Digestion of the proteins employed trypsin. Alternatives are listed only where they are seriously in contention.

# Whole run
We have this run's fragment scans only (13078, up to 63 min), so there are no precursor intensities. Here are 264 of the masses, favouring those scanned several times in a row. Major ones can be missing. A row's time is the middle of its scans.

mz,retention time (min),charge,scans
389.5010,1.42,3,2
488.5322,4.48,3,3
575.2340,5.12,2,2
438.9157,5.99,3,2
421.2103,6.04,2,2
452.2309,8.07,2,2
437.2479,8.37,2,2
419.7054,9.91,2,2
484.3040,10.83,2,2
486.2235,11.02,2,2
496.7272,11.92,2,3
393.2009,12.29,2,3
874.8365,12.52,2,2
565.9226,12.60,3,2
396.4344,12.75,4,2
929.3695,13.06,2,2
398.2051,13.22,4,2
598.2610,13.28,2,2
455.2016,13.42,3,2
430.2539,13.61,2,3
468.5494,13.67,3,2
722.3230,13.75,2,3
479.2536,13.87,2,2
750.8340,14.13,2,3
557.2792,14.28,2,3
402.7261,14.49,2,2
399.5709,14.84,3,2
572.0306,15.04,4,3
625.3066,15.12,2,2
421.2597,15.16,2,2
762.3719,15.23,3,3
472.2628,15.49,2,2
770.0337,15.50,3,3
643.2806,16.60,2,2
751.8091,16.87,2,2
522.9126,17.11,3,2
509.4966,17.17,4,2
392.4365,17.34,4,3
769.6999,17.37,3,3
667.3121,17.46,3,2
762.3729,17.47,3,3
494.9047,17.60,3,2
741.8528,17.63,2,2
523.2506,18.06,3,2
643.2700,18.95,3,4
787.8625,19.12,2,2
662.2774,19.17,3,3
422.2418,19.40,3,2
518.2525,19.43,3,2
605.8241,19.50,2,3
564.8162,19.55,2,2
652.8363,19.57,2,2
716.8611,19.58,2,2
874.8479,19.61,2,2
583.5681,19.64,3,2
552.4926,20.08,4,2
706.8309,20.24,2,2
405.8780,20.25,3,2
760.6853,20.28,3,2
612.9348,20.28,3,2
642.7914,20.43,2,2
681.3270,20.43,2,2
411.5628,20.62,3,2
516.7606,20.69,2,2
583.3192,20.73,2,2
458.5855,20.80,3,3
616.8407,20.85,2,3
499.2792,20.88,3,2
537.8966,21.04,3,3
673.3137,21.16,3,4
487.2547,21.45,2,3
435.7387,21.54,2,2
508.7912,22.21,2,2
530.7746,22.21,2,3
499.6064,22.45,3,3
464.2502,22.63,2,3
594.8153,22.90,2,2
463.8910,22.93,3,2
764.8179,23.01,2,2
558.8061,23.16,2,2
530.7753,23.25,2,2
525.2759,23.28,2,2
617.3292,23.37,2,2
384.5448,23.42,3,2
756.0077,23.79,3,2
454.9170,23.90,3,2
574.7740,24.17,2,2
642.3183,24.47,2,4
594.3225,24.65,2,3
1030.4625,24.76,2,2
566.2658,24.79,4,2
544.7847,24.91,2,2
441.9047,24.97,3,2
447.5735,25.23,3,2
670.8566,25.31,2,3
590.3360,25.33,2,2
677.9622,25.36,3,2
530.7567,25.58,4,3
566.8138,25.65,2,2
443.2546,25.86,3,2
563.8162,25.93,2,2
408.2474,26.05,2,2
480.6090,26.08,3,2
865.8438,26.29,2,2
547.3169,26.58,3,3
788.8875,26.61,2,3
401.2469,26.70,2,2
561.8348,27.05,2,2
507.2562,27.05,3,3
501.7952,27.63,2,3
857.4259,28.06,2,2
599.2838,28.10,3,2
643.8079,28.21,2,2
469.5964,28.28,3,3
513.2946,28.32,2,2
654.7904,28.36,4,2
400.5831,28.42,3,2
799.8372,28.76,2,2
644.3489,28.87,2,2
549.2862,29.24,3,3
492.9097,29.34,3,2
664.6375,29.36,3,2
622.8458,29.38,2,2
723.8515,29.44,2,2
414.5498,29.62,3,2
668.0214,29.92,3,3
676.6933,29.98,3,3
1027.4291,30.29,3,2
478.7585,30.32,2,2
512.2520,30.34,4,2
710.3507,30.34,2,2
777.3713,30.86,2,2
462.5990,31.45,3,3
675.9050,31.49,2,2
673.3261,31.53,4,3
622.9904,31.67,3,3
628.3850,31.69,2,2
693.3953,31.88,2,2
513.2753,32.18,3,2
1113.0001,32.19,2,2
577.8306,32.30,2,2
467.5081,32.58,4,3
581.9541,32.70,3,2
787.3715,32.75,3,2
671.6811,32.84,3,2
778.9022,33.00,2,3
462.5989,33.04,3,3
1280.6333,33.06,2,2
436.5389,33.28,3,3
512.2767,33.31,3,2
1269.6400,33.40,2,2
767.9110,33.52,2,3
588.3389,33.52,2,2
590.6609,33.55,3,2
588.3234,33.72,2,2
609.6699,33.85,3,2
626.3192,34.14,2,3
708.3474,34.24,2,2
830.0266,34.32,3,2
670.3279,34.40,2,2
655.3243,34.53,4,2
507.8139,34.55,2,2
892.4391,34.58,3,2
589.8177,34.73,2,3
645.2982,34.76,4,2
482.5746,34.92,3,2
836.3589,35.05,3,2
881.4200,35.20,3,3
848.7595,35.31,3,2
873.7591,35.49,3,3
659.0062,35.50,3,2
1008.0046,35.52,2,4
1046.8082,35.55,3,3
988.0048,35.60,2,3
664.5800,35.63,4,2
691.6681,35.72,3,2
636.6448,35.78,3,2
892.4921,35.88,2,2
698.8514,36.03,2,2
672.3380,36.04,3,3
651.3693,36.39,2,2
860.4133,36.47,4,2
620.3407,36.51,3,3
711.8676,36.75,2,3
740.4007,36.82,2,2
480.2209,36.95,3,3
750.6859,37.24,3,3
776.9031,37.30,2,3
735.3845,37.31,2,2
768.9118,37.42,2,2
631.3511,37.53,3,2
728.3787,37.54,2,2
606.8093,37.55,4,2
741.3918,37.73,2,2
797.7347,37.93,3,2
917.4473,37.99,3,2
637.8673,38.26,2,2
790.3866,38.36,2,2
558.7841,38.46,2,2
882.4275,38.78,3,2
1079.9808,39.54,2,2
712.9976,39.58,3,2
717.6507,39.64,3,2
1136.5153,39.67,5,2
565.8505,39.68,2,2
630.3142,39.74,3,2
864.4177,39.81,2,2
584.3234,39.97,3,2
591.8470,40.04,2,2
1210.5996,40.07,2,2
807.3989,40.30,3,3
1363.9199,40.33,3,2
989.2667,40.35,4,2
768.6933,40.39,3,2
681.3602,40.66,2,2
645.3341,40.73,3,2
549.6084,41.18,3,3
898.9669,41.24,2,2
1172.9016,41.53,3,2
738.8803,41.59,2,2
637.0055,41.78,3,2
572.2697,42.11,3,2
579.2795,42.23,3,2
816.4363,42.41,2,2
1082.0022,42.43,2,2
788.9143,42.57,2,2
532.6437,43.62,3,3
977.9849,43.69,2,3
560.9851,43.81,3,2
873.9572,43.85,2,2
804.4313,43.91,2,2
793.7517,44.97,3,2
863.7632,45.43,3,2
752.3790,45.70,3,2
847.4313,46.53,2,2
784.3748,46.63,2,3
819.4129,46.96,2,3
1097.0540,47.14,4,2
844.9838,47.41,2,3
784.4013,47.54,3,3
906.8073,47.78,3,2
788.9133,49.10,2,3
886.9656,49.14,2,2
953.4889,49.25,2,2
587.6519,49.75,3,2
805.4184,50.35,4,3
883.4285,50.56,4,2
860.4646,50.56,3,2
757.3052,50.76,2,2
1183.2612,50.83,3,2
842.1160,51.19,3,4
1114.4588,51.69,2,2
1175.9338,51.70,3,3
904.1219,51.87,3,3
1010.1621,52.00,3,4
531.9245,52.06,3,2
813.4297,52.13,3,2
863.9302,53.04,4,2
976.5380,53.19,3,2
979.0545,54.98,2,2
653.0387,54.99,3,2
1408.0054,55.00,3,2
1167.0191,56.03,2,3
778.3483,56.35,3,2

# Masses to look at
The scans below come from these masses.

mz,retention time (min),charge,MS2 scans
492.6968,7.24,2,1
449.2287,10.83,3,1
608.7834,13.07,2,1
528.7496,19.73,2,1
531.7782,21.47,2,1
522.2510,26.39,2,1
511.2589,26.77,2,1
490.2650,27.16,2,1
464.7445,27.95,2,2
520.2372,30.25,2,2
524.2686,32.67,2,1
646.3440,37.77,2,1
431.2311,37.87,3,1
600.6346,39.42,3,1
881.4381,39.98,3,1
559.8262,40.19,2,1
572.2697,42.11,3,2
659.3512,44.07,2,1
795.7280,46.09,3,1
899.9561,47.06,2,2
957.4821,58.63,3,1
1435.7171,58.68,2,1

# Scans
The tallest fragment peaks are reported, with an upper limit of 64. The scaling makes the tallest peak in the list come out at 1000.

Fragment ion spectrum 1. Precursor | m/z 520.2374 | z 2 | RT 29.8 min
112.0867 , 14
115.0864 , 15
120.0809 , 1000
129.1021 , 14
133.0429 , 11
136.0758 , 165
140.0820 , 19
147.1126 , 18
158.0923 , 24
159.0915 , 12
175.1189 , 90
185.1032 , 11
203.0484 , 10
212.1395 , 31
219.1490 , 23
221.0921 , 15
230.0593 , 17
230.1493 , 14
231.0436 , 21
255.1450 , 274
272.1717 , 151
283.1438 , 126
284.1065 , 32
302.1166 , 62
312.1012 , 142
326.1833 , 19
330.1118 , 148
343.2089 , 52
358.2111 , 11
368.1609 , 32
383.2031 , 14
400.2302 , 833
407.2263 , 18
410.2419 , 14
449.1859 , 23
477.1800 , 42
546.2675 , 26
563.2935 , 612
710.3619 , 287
Fragment matches:
y1 +R 175.1189
y2 +P 272.1717
y3 +A 343.2089
y4 +G 400.2302
y5 +Y 563.2935
y6 +F 710.3619
b2 +C(+39.99)S 231.0436
b3 +V 330.1118
b4 +F 477.1800
y1-NH3 158.0923
y2-NH3 255.1450
y3-NH3 326.1833
y4-NH3 383.2031
y5-NH3 546.2675
b3-H2O 312.1012
a2 203.0484
a3 302.1166
a4 449.1859
internal YG 221.0921
internal FYG 368.1609
imm. R-NH3 112.0867
imm. F 120.0809
imm. Y 136.0758
Candidates:
1. C(+39.99)SVFYGAPR [75%]
2. another sequence or form [25%]

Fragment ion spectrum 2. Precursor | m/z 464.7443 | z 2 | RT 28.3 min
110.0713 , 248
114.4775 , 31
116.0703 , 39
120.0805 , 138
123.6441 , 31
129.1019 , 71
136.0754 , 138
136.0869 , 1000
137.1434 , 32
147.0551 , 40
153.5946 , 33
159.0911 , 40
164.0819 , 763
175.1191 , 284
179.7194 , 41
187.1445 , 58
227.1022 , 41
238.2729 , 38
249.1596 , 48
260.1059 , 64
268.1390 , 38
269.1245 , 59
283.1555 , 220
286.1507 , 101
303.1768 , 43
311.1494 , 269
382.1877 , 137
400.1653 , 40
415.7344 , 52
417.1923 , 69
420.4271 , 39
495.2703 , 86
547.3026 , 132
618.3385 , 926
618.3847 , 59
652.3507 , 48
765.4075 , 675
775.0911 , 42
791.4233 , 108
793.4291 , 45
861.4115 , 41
Fragment matches:
y1 +R 175.1191
y2 +Q 303.1768
y4 +LM 547.3026
y5 +A 618.3385
y6 +F 765.4075
b1 +(+26.02)-H 164.0819
b2 +F 311.1494
b3 +A 382.1877
b4 +L 495.2703
y2-NH3 286.1507
y3-NH3 417.1923
a1 136.0869
a2 283.1555
internal MQ 260.1059
imm. H 110.0713
imm. F 120.0805
Candidates:
1. (+26.02)-HFALMQR [85%]
2. another sequence or form [15%]

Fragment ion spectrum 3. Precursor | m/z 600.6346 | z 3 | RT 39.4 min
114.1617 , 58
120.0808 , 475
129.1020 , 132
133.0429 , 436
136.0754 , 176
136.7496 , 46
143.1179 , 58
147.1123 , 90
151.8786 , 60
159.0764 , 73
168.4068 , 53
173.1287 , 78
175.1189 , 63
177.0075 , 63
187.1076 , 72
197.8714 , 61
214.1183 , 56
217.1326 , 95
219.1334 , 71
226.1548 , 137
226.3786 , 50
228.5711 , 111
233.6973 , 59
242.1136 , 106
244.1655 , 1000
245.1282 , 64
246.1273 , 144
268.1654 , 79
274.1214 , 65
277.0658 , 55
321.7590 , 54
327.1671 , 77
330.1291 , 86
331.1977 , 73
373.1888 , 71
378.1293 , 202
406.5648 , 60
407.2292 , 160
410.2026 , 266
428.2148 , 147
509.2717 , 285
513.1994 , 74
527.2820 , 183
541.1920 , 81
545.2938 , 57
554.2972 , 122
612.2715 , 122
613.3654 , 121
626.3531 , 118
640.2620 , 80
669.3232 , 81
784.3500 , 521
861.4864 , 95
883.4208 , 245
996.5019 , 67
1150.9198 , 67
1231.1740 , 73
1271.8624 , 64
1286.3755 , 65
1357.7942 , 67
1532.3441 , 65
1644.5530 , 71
Fragment matches:
y1 +K 147.1123
y2 +P 244.1655
y3 +Y 407.2292
y4 +F 554.2972
y5 +D 669.3232
y6 +N(+0.98) 784.3500
y7 +V 883.4208
y8 +L 996.5019
b2 +TG 159.0764
b6 545.2938
y1-H2O 129.1020
y2-H2O 226.1548
b3-H2O 242.1136
b5-H2O 428.2148
b6-H2O 527.2820
b7-H2O 626.3531
internal VS 187.1076
internal C(+57.02)L-CO 246.1273
internal C(+57.02)L 274.1214
internal VN(+0.98)D 330.1291
internal VC(+57.02)L 373.1888
internal N(+0.98)DF 378.1293
internal N(+0.98)DFY 541.1920
imm. F 120.0808
imm. C(cam) 133.0429
imm. Y 136.0754
Candidates:
1. TGTVSVVC(+57.02)LVN(+0.98)DFYPK [99%]

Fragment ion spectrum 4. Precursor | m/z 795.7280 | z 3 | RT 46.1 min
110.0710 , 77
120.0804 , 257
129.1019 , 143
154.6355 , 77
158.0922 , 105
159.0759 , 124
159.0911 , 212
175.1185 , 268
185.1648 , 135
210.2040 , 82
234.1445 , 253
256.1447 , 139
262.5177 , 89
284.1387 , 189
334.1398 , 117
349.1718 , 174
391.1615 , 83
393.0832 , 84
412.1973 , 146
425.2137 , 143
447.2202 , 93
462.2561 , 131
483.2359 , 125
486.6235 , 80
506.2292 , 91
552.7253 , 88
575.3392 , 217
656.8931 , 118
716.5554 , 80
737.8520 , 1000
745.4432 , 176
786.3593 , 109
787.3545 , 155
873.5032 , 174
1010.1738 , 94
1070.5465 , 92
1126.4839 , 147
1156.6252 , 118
Fragment matches:
y2 +SK 234.1445
y3 +D 349.1718
y4 +L 462.2561
y5 +L 575.3392
y7 +AV 745.4432
y8 +Q 873.5032
y10 +PW 1156.6252
y1-H2O 129.1019
a2 185.1648
internal PWQ 412.1973
internal PWQA 483.2359
imm. W 159.0911
Candidates:
1. IVDGQEAGWGESPWQAVLLDSK [90%]

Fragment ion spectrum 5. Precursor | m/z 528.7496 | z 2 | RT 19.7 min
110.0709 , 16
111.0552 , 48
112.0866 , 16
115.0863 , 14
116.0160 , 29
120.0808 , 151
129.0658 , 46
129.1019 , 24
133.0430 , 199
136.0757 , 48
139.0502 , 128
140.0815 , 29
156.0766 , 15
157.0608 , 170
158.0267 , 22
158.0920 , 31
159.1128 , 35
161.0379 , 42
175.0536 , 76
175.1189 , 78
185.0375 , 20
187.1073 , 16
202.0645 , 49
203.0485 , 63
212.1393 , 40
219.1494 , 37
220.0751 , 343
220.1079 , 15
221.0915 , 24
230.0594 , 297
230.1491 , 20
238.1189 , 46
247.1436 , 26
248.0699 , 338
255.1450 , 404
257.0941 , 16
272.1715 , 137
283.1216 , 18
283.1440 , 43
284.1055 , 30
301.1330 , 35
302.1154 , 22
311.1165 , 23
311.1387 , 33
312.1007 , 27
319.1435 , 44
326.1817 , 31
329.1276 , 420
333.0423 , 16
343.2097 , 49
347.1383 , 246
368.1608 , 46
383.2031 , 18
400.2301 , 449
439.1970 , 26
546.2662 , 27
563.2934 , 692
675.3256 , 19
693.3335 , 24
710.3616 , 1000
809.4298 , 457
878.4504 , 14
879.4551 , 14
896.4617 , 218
Fragment matches:
y1 +R 175.1189
y2 +P 272.1715
y3 +A 343.2097
y4 +G 400.2301
y5 +Y 563.2934
y6 +F 710.3616
y7 +V 809.4298
y8 +S 896.4617
b2 +C(+57.02)S 248.0699
b3 +V 347.1383
y1-NH3 158.0920
y2-NH3 255.1450
y3-NH3 326.1817
y4-NH3 383.2031
y5-NH3 546.2662
y6-NH3 693.3335
y8-H2O 878.4504
b2-H2O 230.0594
b3-H2O 329.1276
a1 133.0430
a2 220.0751
a3 319.1435
internal GA 129.0658
internal SV-CO 159.1128
internal SV 187.1073
internal VF-CO 219.1494
internal YG 221.0915
internal VF 247.1436
internal FY-CO 283.1440
internal FY 311.1387
internal FYG 368.1608
internal FYGA 439.1970
imm. R-NH3 112.0866
imm. F 120.0808
imm. Y 136.0757
y8-H2O 13C 879.4551
Candidates:
1. C(+57.02)SVFYGAPR [99%]

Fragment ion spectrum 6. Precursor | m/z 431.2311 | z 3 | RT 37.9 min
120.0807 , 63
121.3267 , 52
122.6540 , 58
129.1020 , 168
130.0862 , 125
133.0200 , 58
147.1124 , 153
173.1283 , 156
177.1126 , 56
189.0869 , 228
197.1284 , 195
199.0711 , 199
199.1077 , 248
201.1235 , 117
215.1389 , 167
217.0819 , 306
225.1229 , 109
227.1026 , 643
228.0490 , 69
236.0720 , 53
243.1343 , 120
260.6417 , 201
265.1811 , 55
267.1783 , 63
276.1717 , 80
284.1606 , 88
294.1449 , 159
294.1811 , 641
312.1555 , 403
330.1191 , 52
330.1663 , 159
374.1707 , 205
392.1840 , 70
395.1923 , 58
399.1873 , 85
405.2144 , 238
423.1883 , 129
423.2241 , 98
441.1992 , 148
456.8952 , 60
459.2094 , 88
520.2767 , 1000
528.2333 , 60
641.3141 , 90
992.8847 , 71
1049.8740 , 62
Fragment matches:
y1 +K 147.1124
y2 +F 294.1811
y3 +E 423.2241
y4 +P 520.2767
y4++ 260.6417
b2 +EL 243.1343
b3 +S 330.1663
b4 +E 459.2094
y1-H2O 129.1020
y1-NH3 130.0862
y2-H2O 276.1717
y3-H2O 405.2144
b2-H2O 225.1229
b3-H2O 312.1555
b4-H2O 441.1992
b6-H2O 641.3141
a2 215.1389
internal LS-CO 173.1283
internal SE-CO 189.0869
internal SE-H2O 199.0711
internal PE-CO 199.1077
internal LS 201.1235
internal SE 217.0819
internal PE 227.1026
internal PEF 374.1707
imm. F 120.0807
Candidates:
1. ELSELSLPEFK [99%]

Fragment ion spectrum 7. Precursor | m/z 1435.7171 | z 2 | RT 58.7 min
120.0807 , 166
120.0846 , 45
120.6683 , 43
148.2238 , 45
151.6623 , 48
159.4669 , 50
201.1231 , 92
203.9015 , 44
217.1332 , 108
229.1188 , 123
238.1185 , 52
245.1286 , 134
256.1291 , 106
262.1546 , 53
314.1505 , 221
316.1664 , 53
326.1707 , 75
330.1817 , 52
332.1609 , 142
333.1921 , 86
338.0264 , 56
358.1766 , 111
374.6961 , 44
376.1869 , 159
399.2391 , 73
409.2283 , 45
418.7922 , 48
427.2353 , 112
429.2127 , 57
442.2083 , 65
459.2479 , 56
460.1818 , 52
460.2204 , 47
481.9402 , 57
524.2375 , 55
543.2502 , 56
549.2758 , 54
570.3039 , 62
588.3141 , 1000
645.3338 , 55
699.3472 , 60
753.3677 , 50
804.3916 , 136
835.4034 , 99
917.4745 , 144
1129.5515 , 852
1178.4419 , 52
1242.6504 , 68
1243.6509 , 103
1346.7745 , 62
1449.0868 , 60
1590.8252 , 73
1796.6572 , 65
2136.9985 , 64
Fragment matches:
y2 +WK 333.1921
y5 +PGT 588.3141
y7 +SE 804.3916
y8 +I 917.4745
y10 +PD 1129.5515
b2 +EV 229.1188
b3 +F 376.1869
y2-NH3 316.1664
y5-H2O 570.3039
y6-H2O 699.3472
b3-H2O 358.1766
b4-H2O 429.2127
a2 201.1231
internal PF-CO 217.1332
internal PGT-H2O 238.1185
internal PF 245.1286
internal PGT 256.1291
internal PFS-H2O 314.1505
internal IPD 326.1707
internal PFS 332.1609
internal PGTW 442.2083
imm. F 120.0807
Candidates:
1. EVFAPFSIFQDSFLIPDISEPGTWK [90%]

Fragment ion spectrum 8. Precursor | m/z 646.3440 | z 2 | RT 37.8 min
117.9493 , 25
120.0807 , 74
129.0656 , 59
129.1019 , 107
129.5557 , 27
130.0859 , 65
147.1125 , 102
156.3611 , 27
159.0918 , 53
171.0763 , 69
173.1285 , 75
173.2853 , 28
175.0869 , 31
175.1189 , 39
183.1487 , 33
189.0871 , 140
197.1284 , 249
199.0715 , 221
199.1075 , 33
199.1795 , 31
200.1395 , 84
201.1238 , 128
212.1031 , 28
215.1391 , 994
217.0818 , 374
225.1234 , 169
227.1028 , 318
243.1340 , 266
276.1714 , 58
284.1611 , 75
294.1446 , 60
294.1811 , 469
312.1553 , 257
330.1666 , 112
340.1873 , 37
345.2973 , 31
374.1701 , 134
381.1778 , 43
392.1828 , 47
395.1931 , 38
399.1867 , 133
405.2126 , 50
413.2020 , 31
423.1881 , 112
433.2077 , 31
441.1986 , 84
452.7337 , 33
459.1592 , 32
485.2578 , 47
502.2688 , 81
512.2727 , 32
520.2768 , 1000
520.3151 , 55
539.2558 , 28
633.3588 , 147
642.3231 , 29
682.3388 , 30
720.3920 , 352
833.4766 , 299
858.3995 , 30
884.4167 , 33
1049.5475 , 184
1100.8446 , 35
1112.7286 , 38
Same neutral mass as scan 6, at another charge and at about the same time. Shared peaks include that scan's b2, b3, y1, y2 and y4.
Fragment matches:
y1 +K 147.1125
y2 +F 294.1811
y4 +PE 520.2768
y5 +L 633.3588
y6 +S 720.3920
y7 +L 833.4766
y9 +SE 1049.5475
b2 +EL 243.1340
b3 +S 330.1666
y1-H2O 129.1019
y1-NH3 130.0859
y2-H2O 276.1714
y3-H2O 405.2126
y4-H2O 502.2688
b2-H2O 225.1234
b3-H2O 312.1553
b4-H2O 441.1986
a2 215.1391
internal LS-CO 173.1285
internal SE-CO 189.0871
internal SE-H2O 199.0715
internal PE-CO 199.1075
internal LS 201.1238
internal SE 217.0818
internal PE 227.1028
internal LPE 340.1873
internal PEF 374.1701
imm. F 120.0807
Candidates:
1. ELSELSLPEFK [99%]

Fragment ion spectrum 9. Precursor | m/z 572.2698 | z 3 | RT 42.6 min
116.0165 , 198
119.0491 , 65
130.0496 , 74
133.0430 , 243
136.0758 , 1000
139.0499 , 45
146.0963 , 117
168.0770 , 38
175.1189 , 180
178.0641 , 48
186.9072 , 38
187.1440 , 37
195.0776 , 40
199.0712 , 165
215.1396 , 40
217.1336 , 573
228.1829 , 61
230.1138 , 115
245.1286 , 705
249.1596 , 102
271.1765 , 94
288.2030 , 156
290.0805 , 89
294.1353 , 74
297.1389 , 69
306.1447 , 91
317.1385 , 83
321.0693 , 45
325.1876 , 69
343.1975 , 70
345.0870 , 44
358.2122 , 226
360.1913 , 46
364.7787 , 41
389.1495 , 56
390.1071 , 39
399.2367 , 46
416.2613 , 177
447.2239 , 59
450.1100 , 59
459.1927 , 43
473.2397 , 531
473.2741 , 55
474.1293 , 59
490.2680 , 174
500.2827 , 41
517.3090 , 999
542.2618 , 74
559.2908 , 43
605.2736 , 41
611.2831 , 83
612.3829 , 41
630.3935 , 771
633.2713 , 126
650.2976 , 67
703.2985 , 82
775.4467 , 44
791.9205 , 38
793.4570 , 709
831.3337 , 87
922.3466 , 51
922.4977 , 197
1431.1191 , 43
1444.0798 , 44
Fragment matches:
y1 +R 175.1189
y2 +L 288.2030
y3 +Q 416.2613
y4 +T 517.3090
y5 +I 630.3935
y6 +Y 793.4570
y7 +E 922.4977
b2 +(+26.02)-AF 245.1286
b3 +L 358.2122
b4 +D 473.2397
b5 +C(+57.02) 633.2713
b7 +C(+57.02)E 922.3466
y2-NH3 271.1765
y3-NH3 399.2367
y4-NH3 500.2827
y5-H2O 612.3829
y6-H2O 775.4467
a2 217.1336
a5 605.2736
internal IT-CO 187.1440
internal IT 215.1396
internal TQ 230.1138
internal C(+57.02)E 290.0805
internal C(+57.02)C(+57.02) 321.0693
internal ITQ-H2O 325.1876
internal ITQ 343.1975
internal LDC(+57.02) 389.1495
internal C(+57.02)C(+57.02)E 450.1100
imm. C(cam) 133.0430
imm. Y 136.0758
Candidates:
1. (+26.02)-AFLDC(+57.02)C(+57.02)EYITQLR [90%]

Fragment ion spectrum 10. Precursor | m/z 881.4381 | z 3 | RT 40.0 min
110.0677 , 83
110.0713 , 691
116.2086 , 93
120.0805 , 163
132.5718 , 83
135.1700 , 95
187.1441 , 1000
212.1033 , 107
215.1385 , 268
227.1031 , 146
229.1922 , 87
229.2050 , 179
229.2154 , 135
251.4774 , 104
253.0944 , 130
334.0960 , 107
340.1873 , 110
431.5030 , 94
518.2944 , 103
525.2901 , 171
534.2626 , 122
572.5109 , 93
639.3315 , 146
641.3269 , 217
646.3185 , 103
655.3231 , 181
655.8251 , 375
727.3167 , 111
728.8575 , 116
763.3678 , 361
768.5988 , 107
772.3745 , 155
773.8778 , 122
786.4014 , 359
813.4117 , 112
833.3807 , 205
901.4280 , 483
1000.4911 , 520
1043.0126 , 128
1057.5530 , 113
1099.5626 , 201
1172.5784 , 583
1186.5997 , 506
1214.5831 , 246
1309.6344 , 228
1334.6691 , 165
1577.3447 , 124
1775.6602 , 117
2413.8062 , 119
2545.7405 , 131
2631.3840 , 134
Fragment matches:
y4 525.2901
y5 +N 639.3315
y6 +F 786.4014
y7 +D 901.4280
y8 +V 1000.4911
y9 +V 1099.5626
y10 +S 1186.5997
y17++ 1043.0126
y20++ +LDD 1214.5831
b2 +TI 215.1385
b9 1057.5530
b10 +D 1172.5784
b11 +H 1309.6344
b11++ 655.3231
b12++ +F 728.8575
b13++ +S 772.3745
b11-H2O++ 646.3185
b13-H2O++ 763.3678
a2 187.1441
internal DH 253.0944
imm. H 110.0713
imm. F 120.0805
Candidates:
1. TILDDLRTEDHFSVVDFNHNVR [99%]

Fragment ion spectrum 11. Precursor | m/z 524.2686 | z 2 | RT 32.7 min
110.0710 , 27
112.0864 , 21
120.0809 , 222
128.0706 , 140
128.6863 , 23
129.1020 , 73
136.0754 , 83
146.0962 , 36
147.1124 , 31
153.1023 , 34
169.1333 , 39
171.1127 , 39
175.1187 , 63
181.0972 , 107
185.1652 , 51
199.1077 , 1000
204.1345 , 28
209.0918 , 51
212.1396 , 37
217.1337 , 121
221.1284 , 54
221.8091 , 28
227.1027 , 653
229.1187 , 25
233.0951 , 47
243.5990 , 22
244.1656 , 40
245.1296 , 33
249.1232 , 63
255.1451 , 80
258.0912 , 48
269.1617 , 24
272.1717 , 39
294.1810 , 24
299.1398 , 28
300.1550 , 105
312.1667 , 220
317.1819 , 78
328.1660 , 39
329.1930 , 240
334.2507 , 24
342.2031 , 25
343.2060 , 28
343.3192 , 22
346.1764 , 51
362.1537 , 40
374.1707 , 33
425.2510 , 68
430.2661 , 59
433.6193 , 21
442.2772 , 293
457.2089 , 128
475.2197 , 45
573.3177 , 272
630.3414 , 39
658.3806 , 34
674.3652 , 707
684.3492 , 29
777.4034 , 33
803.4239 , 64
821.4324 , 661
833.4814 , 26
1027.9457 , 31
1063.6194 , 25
Fragment matches:
y1 +R 175.1187
y2 +P 272.1717
y3 +G 329.1930
y4 +I 442.2772
y5 +M 573.3177
y6 +T 674.3652
y7 +F 821.4324
b2 +(+26.02)-EA 227.1027
b3 +F 374.1707
b4 +T 475.2197
y2-NH3 255.1451
y3-NH3 312.1667
y4-NH3 425.2510
y7-H2O 803.4239
b2-H2O 209.0918
b4-H2O 457.2089
a1 128.0706
a2 199.1077
a3 346.1764
internal IG 171.1127
internal FT-CO 221.1284
internal TM 233.0951
internal MI 245.1296
internal FT 249.1232
imm. R-NH3 112.0864
imm. F 120.0809
Candidates:
1. (+26.02)-EAFTMIGPR [85%]
2. another sequence or form [15%]

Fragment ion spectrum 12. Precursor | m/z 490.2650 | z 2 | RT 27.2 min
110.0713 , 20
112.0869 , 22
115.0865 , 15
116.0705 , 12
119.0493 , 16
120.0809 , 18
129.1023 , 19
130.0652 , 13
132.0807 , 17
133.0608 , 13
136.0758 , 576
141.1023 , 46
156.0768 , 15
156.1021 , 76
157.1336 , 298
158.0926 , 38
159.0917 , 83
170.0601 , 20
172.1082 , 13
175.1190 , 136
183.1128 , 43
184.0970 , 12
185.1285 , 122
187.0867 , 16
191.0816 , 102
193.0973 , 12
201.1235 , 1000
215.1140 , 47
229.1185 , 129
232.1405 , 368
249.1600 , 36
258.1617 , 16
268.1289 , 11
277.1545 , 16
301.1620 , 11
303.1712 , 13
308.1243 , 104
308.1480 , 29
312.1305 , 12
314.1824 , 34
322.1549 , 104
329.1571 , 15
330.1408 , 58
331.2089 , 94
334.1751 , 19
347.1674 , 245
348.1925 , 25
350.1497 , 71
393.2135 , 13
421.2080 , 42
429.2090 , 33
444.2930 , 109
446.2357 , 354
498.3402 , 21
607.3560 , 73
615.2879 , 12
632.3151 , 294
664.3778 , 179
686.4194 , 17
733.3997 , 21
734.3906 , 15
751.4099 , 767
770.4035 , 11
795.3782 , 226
Fragment matches:
y1 +R 175.1190
y2 +G 232.1405
y3 +V 331.2089
y4 +L 444.2930
y5 +Y 607.3560
y6 +G 664.3778
y7 +S 751.4099
b2 +DI 229.1185
y1-NH3 158.0926
y2-NH3 215.1140
y3-NH3 314.1824
y7-H2O 733.3997
y7-NH3 734.3906
a2 201.1235
internal YL-CO 249.1600
internal YL 277.1545
internal SGY 308.1243
internal GYL 334.1751
internal ISGY 421.2080
imm. R-NH3 112.0869
imm. Y 136.0758
Candidates:
1. DISGYLVGR [99%]

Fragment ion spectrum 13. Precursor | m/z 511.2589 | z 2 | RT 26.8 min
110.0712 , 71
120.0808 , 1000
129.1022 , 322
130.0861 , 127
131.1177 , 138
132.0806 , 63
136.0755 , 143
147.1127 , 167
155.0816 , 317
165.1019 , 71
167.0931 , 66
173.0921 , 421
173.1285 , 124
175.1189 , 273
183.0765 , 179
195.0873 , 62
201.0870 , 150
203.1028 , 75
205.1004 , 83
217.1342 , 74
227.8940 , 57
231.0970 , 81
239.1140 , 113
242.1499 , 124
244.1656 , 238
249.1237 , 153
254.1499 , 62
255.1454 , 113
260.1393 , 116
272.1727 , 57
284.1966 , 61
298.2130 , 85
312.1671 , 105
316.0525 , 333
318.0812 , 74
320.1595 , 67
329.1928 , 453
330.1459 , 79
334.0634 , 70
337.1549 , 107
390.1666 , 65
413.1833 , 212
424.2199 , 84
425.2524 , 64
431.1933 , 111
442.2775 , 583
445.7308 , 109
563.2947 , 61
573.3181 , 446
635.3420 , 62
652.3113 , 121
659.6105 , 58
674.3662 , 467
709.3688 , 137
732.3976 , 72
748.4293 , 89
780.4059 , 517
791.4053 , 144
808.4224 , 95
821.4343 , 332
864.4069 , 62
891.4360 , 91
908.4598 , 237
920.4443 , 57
Against scan 11, the neutral mass is about 26.02 Da lighter. Shared peaks include that scan's y1, y2, y3, y4, y5, y6 and y7. Shifted by that mass: that scan's b2 to 201.0870.
Fragment matches:
y1 +R 175.1189
y2 +P 272.1727
y3 +G 329.1928
y4 +I 442.2775
y5 +M 573.3181
y6 +T 674.3662
y7 +F 821.4343
b2 +EA 201.0870
y2-NH3 255.1454
y3-NH3 312.1671
y4-NH3 425.2524
b2-H2O 183.0765
b3-H2O 330.1459
b4-H2O 431.1933
a2 173.0921
a3 320.1595
internal GP 155.0816
internal FT 249.1237
imm. F 120.0808
Candidates:
1. EAFTMIGPR [99%]

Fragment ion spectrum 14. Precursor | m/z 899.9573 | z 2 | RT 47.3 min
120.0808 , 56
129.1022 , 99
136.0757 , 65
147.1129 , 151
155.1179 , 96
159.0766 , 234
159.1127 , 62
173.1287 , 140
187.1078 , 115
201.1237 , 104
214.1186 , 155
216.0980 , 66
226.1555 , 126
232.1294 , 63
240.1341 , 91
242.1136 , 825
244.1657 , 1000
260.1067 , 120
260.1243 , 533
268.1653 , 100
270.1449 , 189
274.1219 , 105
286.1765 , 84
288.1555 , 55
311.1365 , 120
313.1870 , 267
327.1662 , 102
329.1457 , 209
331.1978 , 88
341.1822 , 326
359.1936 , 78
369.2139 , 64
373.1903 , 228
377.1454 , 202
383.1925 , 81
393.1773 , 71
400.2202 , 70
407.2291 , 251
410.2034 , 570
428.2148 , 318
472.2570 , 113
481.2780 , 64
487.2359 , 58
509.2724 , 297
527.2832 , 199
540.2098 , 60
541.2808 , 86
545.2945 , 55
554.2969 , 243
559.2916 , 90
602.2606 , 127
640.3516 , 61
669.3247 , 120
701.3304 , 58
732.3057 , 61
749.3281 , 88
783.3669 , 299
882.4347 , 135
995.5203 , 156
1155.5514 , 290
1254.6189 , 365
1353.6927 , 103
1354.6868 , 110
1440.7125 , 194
Against scan 3, the neutral mass is about 0.98 Da lighter. The peaks in common include that scan's b2, b6, y1, y2, y3, y4 and y5. Moved by the same mass: scan 3's y6 to 783.3669, y7 to 882.4347, y8 to 995.5203.
Fragment matches:
y1 +K 147.1129
y2 +P 244.1657
y3 +Y 407.2291
y4 +F 554.2969
y5 +D 669.3247
y6 +N 783.3669
y7 +V 882.4347
y8 +L 995.5203
y9 +C(+57.02) 1155.5514
y10 +V 1254.6189
y11 +V 1353.6927
y12 +S 1440.7125
b2 +TG 159.0766
b3 +T 260.1243
b4 +V 359.1936
b6 +SV 545.2945
y1-H2O 129.1022
y2-H2O 226.1555
b3-H2O 242.1136
b4-H2O 341.1822
b5-H2O 428.2148
b6-H2O 527.2832
a3 232.1294
a4 331.1978
internal VS-CO 159.1127
internal TV-CO 173.1287
internal VS 187.1078
internal TV 201.1237
internal VN 214.1186
internal VC(+57.02) 260.1067
internal VSV-H2O 268.1653
internal TVS-H2O 270.1449
internal C(+57.02)L 274.1219
internal VSV 286.1765
internal TVS 288.1555
internal FY 311.1365
internal VND 329.1457
internal VC(+57.02)L 373.1903
internal NDF 377.1454
internal VVC(+57.02)L 472.2570
internal C(+57.02)LVN 487.2359
internal NDFY 540.2098
imm. F 120.0808
imm. Y 136.0757
y11 13C 1354.6868
Candidates:
1. TGTVSVVC(+57.02)LVNDFYPK [99%]

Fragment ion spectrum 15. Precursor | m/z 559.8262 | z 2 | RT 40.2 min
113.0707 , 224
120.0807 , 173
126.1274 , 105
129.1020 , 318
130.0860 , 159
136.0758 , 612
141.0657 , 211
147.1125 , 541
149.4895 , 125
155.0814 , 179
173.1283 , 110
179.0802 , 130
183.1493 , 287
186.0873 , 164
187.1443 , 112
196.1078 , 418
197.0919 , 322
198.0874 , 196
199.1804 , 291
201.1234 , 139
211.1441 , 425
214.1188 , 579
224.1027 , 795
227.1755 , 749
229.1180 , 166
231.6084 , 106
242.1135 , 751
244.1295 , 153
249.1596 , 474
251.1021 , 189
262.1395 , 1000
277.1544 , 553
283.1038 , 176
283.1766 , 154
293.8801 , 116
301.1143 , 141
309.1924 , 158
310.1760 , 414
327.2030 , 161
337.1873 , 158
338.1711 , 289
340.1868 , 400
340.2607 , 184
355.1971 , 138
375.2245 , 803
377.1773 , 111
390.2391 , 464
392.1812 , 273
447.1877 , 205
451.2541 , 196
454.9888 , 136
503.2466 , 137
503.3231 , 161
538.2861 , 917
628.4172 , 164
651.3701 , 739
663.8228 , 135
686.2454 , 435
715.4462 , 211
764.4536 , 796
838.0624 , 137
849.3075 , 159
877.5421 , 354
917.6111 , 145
Fragment matches:
y1 +K 147.1125
y2 +D 262.1395
y3 +L 375.2245
y4 +Y 538.2861
y5 +I 651.3701
y6 +I 764.4536
y7 +L 877.5421
b1 +(+26.02)-N 141.0657
b2 +T 242.1135
b3 +L 355.1971
y1-H2O 129.1020
y1-NH3 130.0860
y2-H2O 244.1295
b2-H2O 224.1027
b3-H2O 337.1873
b3-NH3 338.1711
b4-NH3 451.2541
a1 113.0707
a2 214.1188
a3 327.2030
internal LI-CO 199.1804
internal LD-CO 201.1234
internal LI 227.1755
internal LD 229.1180
internal IY-CO 249.1596
internal IY 277.1544
internal LII 340.2607
internal IIY 390.2391
internal YLD 392.1812
internal LIIY 503.3231
imm. Y 136.0758
Candidates:
1. (+26.02)-NTLIIYLDK [80%]
2. another sequence or form [20%]

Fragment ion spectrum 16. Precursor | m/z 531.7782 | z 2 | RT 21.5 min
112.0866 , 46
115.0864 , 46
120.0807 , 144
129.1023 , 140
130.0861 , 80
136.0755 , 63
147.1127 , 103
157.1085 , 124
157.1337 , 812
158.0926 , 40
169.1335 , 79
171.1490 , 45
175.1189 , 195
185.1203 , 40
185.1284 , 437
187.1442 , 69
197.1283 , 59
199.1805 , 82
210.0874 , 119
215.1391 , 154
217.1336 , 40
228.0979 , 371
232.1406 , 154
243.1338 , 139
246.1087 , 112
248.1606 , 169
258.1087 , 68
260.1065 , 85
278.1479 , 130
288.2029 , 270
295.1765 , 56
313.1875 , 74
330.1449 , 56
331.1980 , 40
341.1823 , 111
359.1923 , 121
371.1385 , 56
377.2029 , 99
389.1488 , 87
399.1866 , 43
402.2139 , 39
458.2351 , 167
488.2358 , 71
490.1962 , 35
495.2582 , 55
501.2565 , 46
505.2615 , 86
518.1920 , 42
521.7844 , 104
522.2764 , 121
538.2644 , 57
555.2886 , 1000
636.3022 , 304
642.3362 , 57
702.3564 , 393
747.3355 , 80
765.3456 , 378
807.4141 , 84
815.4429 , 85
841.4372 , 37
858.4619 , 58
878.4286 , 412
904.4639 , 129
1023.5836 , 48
Fragment matches:
y1 +K 147.1127
y2 +T 248.1606
y3 +Q(+0.98) 377.2029
y4 +Q 505.2615
y5 +M 636.3022
y6 +E 765.3456
y7 +L 878.4286
b2 +AL 185.1284
y1-H2O 129.1023
y1-NH3 130.0861
y3-H2O 359.1923
y4-NH3 488.2358
y6-H2O 747.3355
a2 157.1337
internal EMQ-H2O 371.1385
internal EMQ 389.1488
internal MQQ(+0.98)T 490.1962
internal EMQQ(+0.98) 518.1920
Candidates:
1. ALLEMQQ(+0.98)TK [98%]

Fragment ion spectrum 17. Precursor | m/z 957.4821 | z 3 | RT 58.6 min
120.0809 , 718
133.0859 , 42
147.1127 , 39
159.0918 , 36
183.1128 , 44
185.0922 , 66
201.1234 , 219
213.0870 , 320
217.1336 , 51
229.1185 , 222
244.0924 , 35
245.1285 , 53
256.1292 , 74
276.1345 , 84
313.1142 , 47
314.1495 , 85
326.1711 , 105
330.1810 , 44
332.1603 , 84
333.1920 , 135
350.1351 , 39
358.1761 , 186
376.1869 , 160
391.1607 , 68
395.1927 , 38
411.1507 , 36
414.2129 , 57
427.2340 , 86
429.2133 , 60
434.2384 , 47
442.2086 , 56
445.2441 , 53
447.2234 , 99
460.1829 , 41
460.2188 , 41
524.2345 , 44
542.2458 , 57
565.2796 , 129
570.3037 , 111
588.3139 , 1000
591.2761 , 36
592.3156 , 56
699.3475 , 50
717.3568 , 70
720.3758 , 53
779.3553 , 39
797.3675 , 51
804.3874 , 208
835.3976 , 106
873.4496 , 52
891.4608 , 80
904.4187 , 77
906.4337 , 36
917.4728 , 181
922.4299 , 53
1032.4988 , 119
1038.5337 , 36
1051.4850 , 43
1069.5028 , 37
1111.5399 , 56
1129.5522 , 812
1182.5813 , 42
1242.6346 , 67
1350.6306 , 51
Same neutral mass as scan 7, at another charge and at about the same time. Shared peaks include that scan's b2, b3, y2, y5, y7, y8 and y10.
Fragment matches:
y1 +K 147.1127
y2 +W 333.1920
y3 +T 434.2384
y5 +PG 588.3139
y6 +E 717.3568
y7 +S 804.3874
y8 +I 917.4728
y9 +D 1032.4988
y10 +P 1129.5522
y10++ 565.2796
y11 +I 1242.6346
b2 +EV 229.1185
b3 +F 376.1869
b4 +A 447.2234
b8 891.4608
b9 +F 1038.5337
y5-H2O 570.3037
y6-H2O 699.3475
y10-H2O 1111.5399
b3-H2O 358.1761
b4-H2O 429.2133
b8-H2O 873.4496
b12-H2O 1350.6306
a2 201.1234
internal PD-CO 185.0922
internal PD 213.0870
internal PF-CO 217.1336
internal QD 244.0924
internal PF 245.1285
internal PGT 256.1292
internal FQ 276.1345
internal PFS-H2O 314.1495
internal IPD 326.1711
internal PFS 332.1603
internal DSF 350.1351
internal FQD 391.1607
internal PGTW 442.2086
internal PFSI 445.2441
internal PDISE 542.2458
internal PFSIF 592.3156
internal PFSIFQ 720.3758
imm. F 120.0809
imm. W 159.0918
Candidates:
1. EVFAPFSIFQDSFLIPDISEPGTWK [99%]

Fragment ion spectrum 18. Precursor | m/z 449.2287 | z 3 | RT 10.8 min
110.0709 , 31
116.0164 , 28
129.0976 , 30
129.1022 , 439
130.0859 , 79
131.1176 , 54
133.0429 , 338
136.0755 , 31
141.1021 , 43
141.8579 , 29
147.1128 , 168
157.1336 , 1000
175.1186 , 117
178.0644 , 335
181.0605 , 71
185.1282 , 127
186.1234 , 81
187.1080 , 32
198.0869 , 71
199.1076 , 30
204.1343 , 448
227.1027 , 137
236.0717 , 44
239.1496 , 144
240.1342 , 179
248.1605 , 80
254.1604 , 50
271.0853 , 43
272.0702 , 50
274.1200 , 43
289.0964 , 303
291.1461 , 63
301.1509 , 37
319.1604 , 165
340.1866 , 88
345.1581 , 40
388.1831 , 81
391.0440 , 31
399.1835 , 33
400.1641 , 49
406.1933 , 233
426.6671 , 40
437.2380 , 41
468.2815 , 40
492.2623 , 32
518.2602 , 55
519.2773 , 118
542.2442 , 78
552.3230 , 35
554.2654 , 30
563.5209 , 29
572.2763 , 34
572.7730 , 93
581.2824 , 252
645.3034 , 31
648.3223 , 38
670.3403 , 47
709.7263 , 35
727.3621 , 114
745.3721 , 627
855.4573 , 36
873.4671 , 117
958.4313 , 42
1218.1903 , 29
Fragment matches:
y1 +K 147.1128
y2 +G 204.1343
y3 +N(+0.98) 319.1604
y4 +S 406.1933
y5 +I 519.2773
y6 +E 648.3223
y7 +P 745.3721
y8 +K 873.4671
y8++ 437.2380
y10++ +C(+57.02)Q 581.2824
b2 +AL 185.1282
b3 +C(+57.02) 345.1581
y1-H2O 129.1022
y1-NH3 130.0859
y2-H2O 186.1234
y2-NH3 187.1080
y3-H2O 301.1509
y4-H2O 388.1831
y7-H2O 727.3621
y8-H2O 855.4573
y9-H2O++ 492.2623
y10-H2O++ 572.2763
y10-NH3++ 572.7730
a2 157.1336
internal PE-CO 199.1076
internal PE 227.1027
internal LC(+57.02) 274.1200
internal C(+57.02)Q 289.0964
internal PEI 340.1866
internal KPEI 468.2815
internal PEISN(+0.98) 542.2442
imm. C(cam) 133.0429
Candidates:
1. ALC(+57.02)QKPEISN(+0.98)GK [99%]

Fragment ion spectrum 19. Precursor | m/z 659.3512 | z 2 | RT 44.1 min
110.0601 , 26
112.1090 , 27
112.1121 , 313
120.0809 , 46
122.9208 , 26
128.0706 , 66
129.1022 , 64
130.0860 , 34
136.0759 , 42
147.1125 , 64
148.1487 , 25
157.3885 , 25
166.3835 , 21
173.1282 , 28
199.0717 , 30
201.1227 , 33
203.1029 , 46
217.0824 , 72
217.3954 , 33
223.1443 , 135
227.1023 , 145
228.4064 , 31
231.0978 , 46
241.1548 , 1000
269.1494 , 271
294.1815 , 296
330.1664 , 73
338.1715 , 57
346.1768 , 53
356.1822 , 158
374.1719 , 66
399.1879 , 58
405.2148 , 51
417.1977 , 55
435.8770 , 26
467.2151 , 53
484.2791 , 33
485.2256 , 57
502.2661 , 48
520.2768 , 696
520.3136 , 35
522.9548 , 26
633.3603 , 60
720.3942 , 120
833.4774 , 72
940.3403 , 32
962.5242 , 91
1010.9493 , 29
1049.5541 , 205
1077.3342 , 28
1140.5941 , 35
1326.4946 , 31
Compared with scan 8, this peptide measures about 26.01 Da heavier. Recurring here: scan 8's y1, y2, y4, y5, y6, y7 and y9. Moved by the same mass: that scan's b2 to 269.1494, b3 to 356.1822.
Fragment matches:
y1 +K 147.1125
y2 +F 294.1815
y4 +PE 520.2768
y5 +L 633.3603
y6 +S 720.3942
y7 +L 833.4774
y8 +E 962.5242
y9 +S 1049.5541
b2 +(+26.02)-EL 269.1494
b3 +S 356.1822
b4 +E 485.2256
y1-H2O 129.1022
y1-NH3 130.0860
y3-H2O 405.2148
y4-H2O 502.2661
b3-H2O 338.1715
b4-H2O 467.2151
a1 128.0706
a2 241.1548
internal LS-CO 173.1282
internal SE-H2O 199.0717
internal LS 201.1227
internal SE 217.0824
internal PE 227.1023
internal LSE 330.1664
internal PEF 374.1719
internal SELS 417.1977
imm. F 120.0809
Candidates:
1. (+26.02)-ELSELSLPEFK [90%]

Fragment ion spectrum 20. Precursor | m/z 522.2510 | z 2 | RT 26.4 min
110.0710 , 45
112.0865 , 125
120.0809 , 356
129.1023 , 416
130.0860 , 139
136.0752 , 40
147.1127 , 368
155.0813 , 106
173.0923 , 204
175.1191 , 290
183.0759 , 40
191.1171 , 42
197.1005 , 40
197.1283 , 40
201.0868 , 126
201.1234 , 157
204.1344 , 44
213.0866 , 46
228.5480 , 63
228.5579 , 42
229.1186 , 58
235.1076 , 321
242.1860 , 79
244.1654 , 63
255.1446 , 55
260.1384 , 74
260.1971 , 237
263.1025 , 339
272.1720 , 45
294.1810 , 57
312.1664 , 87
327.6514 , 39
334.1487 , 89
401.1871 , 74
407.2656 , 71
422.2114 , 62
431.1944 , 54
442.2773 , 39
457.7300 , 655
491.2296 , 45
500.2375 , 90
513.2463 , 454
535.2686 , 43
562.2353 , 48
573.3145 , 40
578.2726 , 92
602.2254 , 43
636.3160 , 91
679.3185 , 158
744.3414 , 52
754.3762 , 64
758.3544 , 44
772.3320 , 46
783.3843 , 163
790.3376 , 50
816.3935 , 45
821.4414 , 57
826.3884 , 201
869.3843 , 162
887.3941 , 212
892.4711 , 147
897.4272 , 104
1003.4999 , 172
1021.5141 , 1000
Relative to scan 13, the neutral mass is about 21.98 Da heavier. The peaks in common include that scan's y1, y2, y4, y5 and y7.
Fragment matches:
y1 +R 175.1191
y2 +P 272.1720
y4 +IG 442.2773
y5 +M 573.3145
y7 +FT 821.4414
y8 +A 892.4711
b5 602.2254
b7 +IG 772.3320
b8 +P 869.3843
y2-NH3 255.1446
y3-NH3 312.1664
a7 744.3414
prec-H2O++ 513.2463
imm. R-NH3 112.0865
imm. F 120.0809
Candidates:
1. EAFTMIGPR, carrying a sodium ion in place of a proton (+21.982 Da) at an undetermined site [65%]
2. another sequence or form [35%]

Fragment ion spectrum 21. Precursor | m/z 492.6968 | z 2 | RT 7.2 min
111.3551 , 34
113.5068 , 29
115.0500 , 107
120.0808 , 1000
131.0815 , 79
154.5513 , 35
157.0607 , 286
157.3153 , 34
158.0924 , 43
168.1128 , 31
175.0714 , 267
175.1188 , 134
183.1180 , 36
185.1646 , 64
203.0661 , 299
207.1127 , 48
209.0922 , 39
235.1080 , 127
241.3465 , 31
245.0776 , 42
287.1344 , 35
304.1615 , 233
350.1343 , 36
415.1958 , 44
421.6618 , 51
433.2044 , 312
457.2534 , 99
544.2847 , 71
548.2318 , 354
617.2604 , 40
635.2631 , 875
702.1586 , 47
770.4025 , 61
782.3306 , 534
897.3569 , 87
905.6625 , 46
Fragment matches:
y1 +R 175.1188
y2 +E 304.1615
y3 +E 433.2044
y4 +D 548.2318
y5 +S 635.2631
y6 +F 782.3306
y7 +D 897.3569
b2 +SD 203.0661
b3 +F 350.1343
y1-NH3 158.0924
y2-NH3 287.1344
y3-H2O 415.1958
a2 175.0714
internal FS-CO 207.1127
internal FS 235.1080
internal DE 245.0776
imm. F 120.0808
Candidates:
1. SDFSDEER [99%]

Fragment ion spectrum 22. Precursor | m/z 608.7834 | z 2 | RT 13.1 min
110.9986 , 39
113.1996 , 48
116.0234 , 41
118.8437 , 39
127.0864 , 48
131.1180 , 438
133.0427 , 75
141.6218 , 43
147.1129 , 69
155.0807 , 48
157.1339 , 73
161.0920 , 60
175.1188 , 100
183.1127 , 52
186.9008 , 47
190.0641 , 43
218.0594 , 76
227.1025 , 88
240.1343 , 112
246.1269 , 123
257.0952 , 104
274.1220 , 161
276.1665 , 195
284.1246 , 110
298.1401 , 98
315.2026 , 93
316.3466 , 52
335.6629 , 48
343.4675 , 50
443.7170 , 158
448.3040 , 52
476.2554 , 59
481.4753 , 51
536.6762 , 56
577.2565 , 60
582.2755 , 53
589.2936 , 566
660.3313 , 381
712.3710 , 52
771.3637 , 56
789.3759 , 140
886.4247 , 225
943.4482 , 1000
Fragment matches:
y1 +R 175.1188
y2 +T 276.1665
y5 +PSE 589.2936
y6 +A 660.3313
y7 +E 789.3759
y8 +P 886.4247
y8++ 443.7170
y9 +G 943.4482
b2 +LC(+57.02) 274.1220
y7-H2O 771.3637
a2 246.1269
internal GP-CO 127.0864
internal GP 155.0807
internal C(+57.02)G-CO 190.0641
internal C(+57.02)G 218.0594
internal PE 227.1025
internal GPE 284.1246
internal PEA 298.1401
imm. C(cam) 133.0427
Candidates:
1. LC(+57.02)GPEAPSETR [99%]

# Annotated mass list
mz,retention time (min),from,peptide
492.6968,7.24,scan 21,SDFSDEER
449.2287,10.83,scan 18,ALC(+57.02)QKPEISN(+0.98)GK
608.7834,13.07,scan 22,LC(+57.02)GPEAPSETR
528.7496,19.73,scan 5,C(+57.02)SVFYGAPR
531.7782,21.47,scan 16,ALLEMQQ(+0.98)TK
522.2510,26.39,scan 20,"EAFTMIGPR, carrying a sodium ion in place of a proton (+21.982 Da) at an undetermined site (uncertain)"
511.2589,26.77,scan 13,EAFTMIGPR
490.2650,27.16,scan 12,DISGYLVGR
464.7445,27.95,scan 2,(+26.02)-HFALMQR
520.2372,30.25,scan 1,C(+39.99)SVFYGAPR (uncertain)
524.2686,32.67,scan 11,(+26.02)-EAFTMIGPR
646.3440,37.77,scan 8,ELSELSLPEFK
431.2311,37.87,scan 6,ELSELSLPEFK
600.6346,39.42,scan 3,TGTVSVVC(+57.02)LVN(+0.98)DFYPK
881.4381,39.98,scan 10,TILDDLRTEDHFSVVDFNHNVR
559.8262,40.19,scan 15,(+26.02)-NTLIIYLDK (uncertain)
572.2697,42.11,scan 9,(+26.02)-AFLDC(+57.02)C(+57.02)EYITQLR
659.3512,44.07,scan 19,(+26.02)-ELSELSLPEFK
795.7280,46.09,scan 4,IVDGQEAGWGESPWQAVLLDSK
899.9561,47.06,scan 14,TGTVSVVC(+57.02)LVNDFYPK
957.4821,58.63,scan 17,EVFAPFSIFQDSFLIPDISEPGTWK
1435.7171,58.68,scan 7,EVFAPFSIFQDSFLIPDISEPGTWK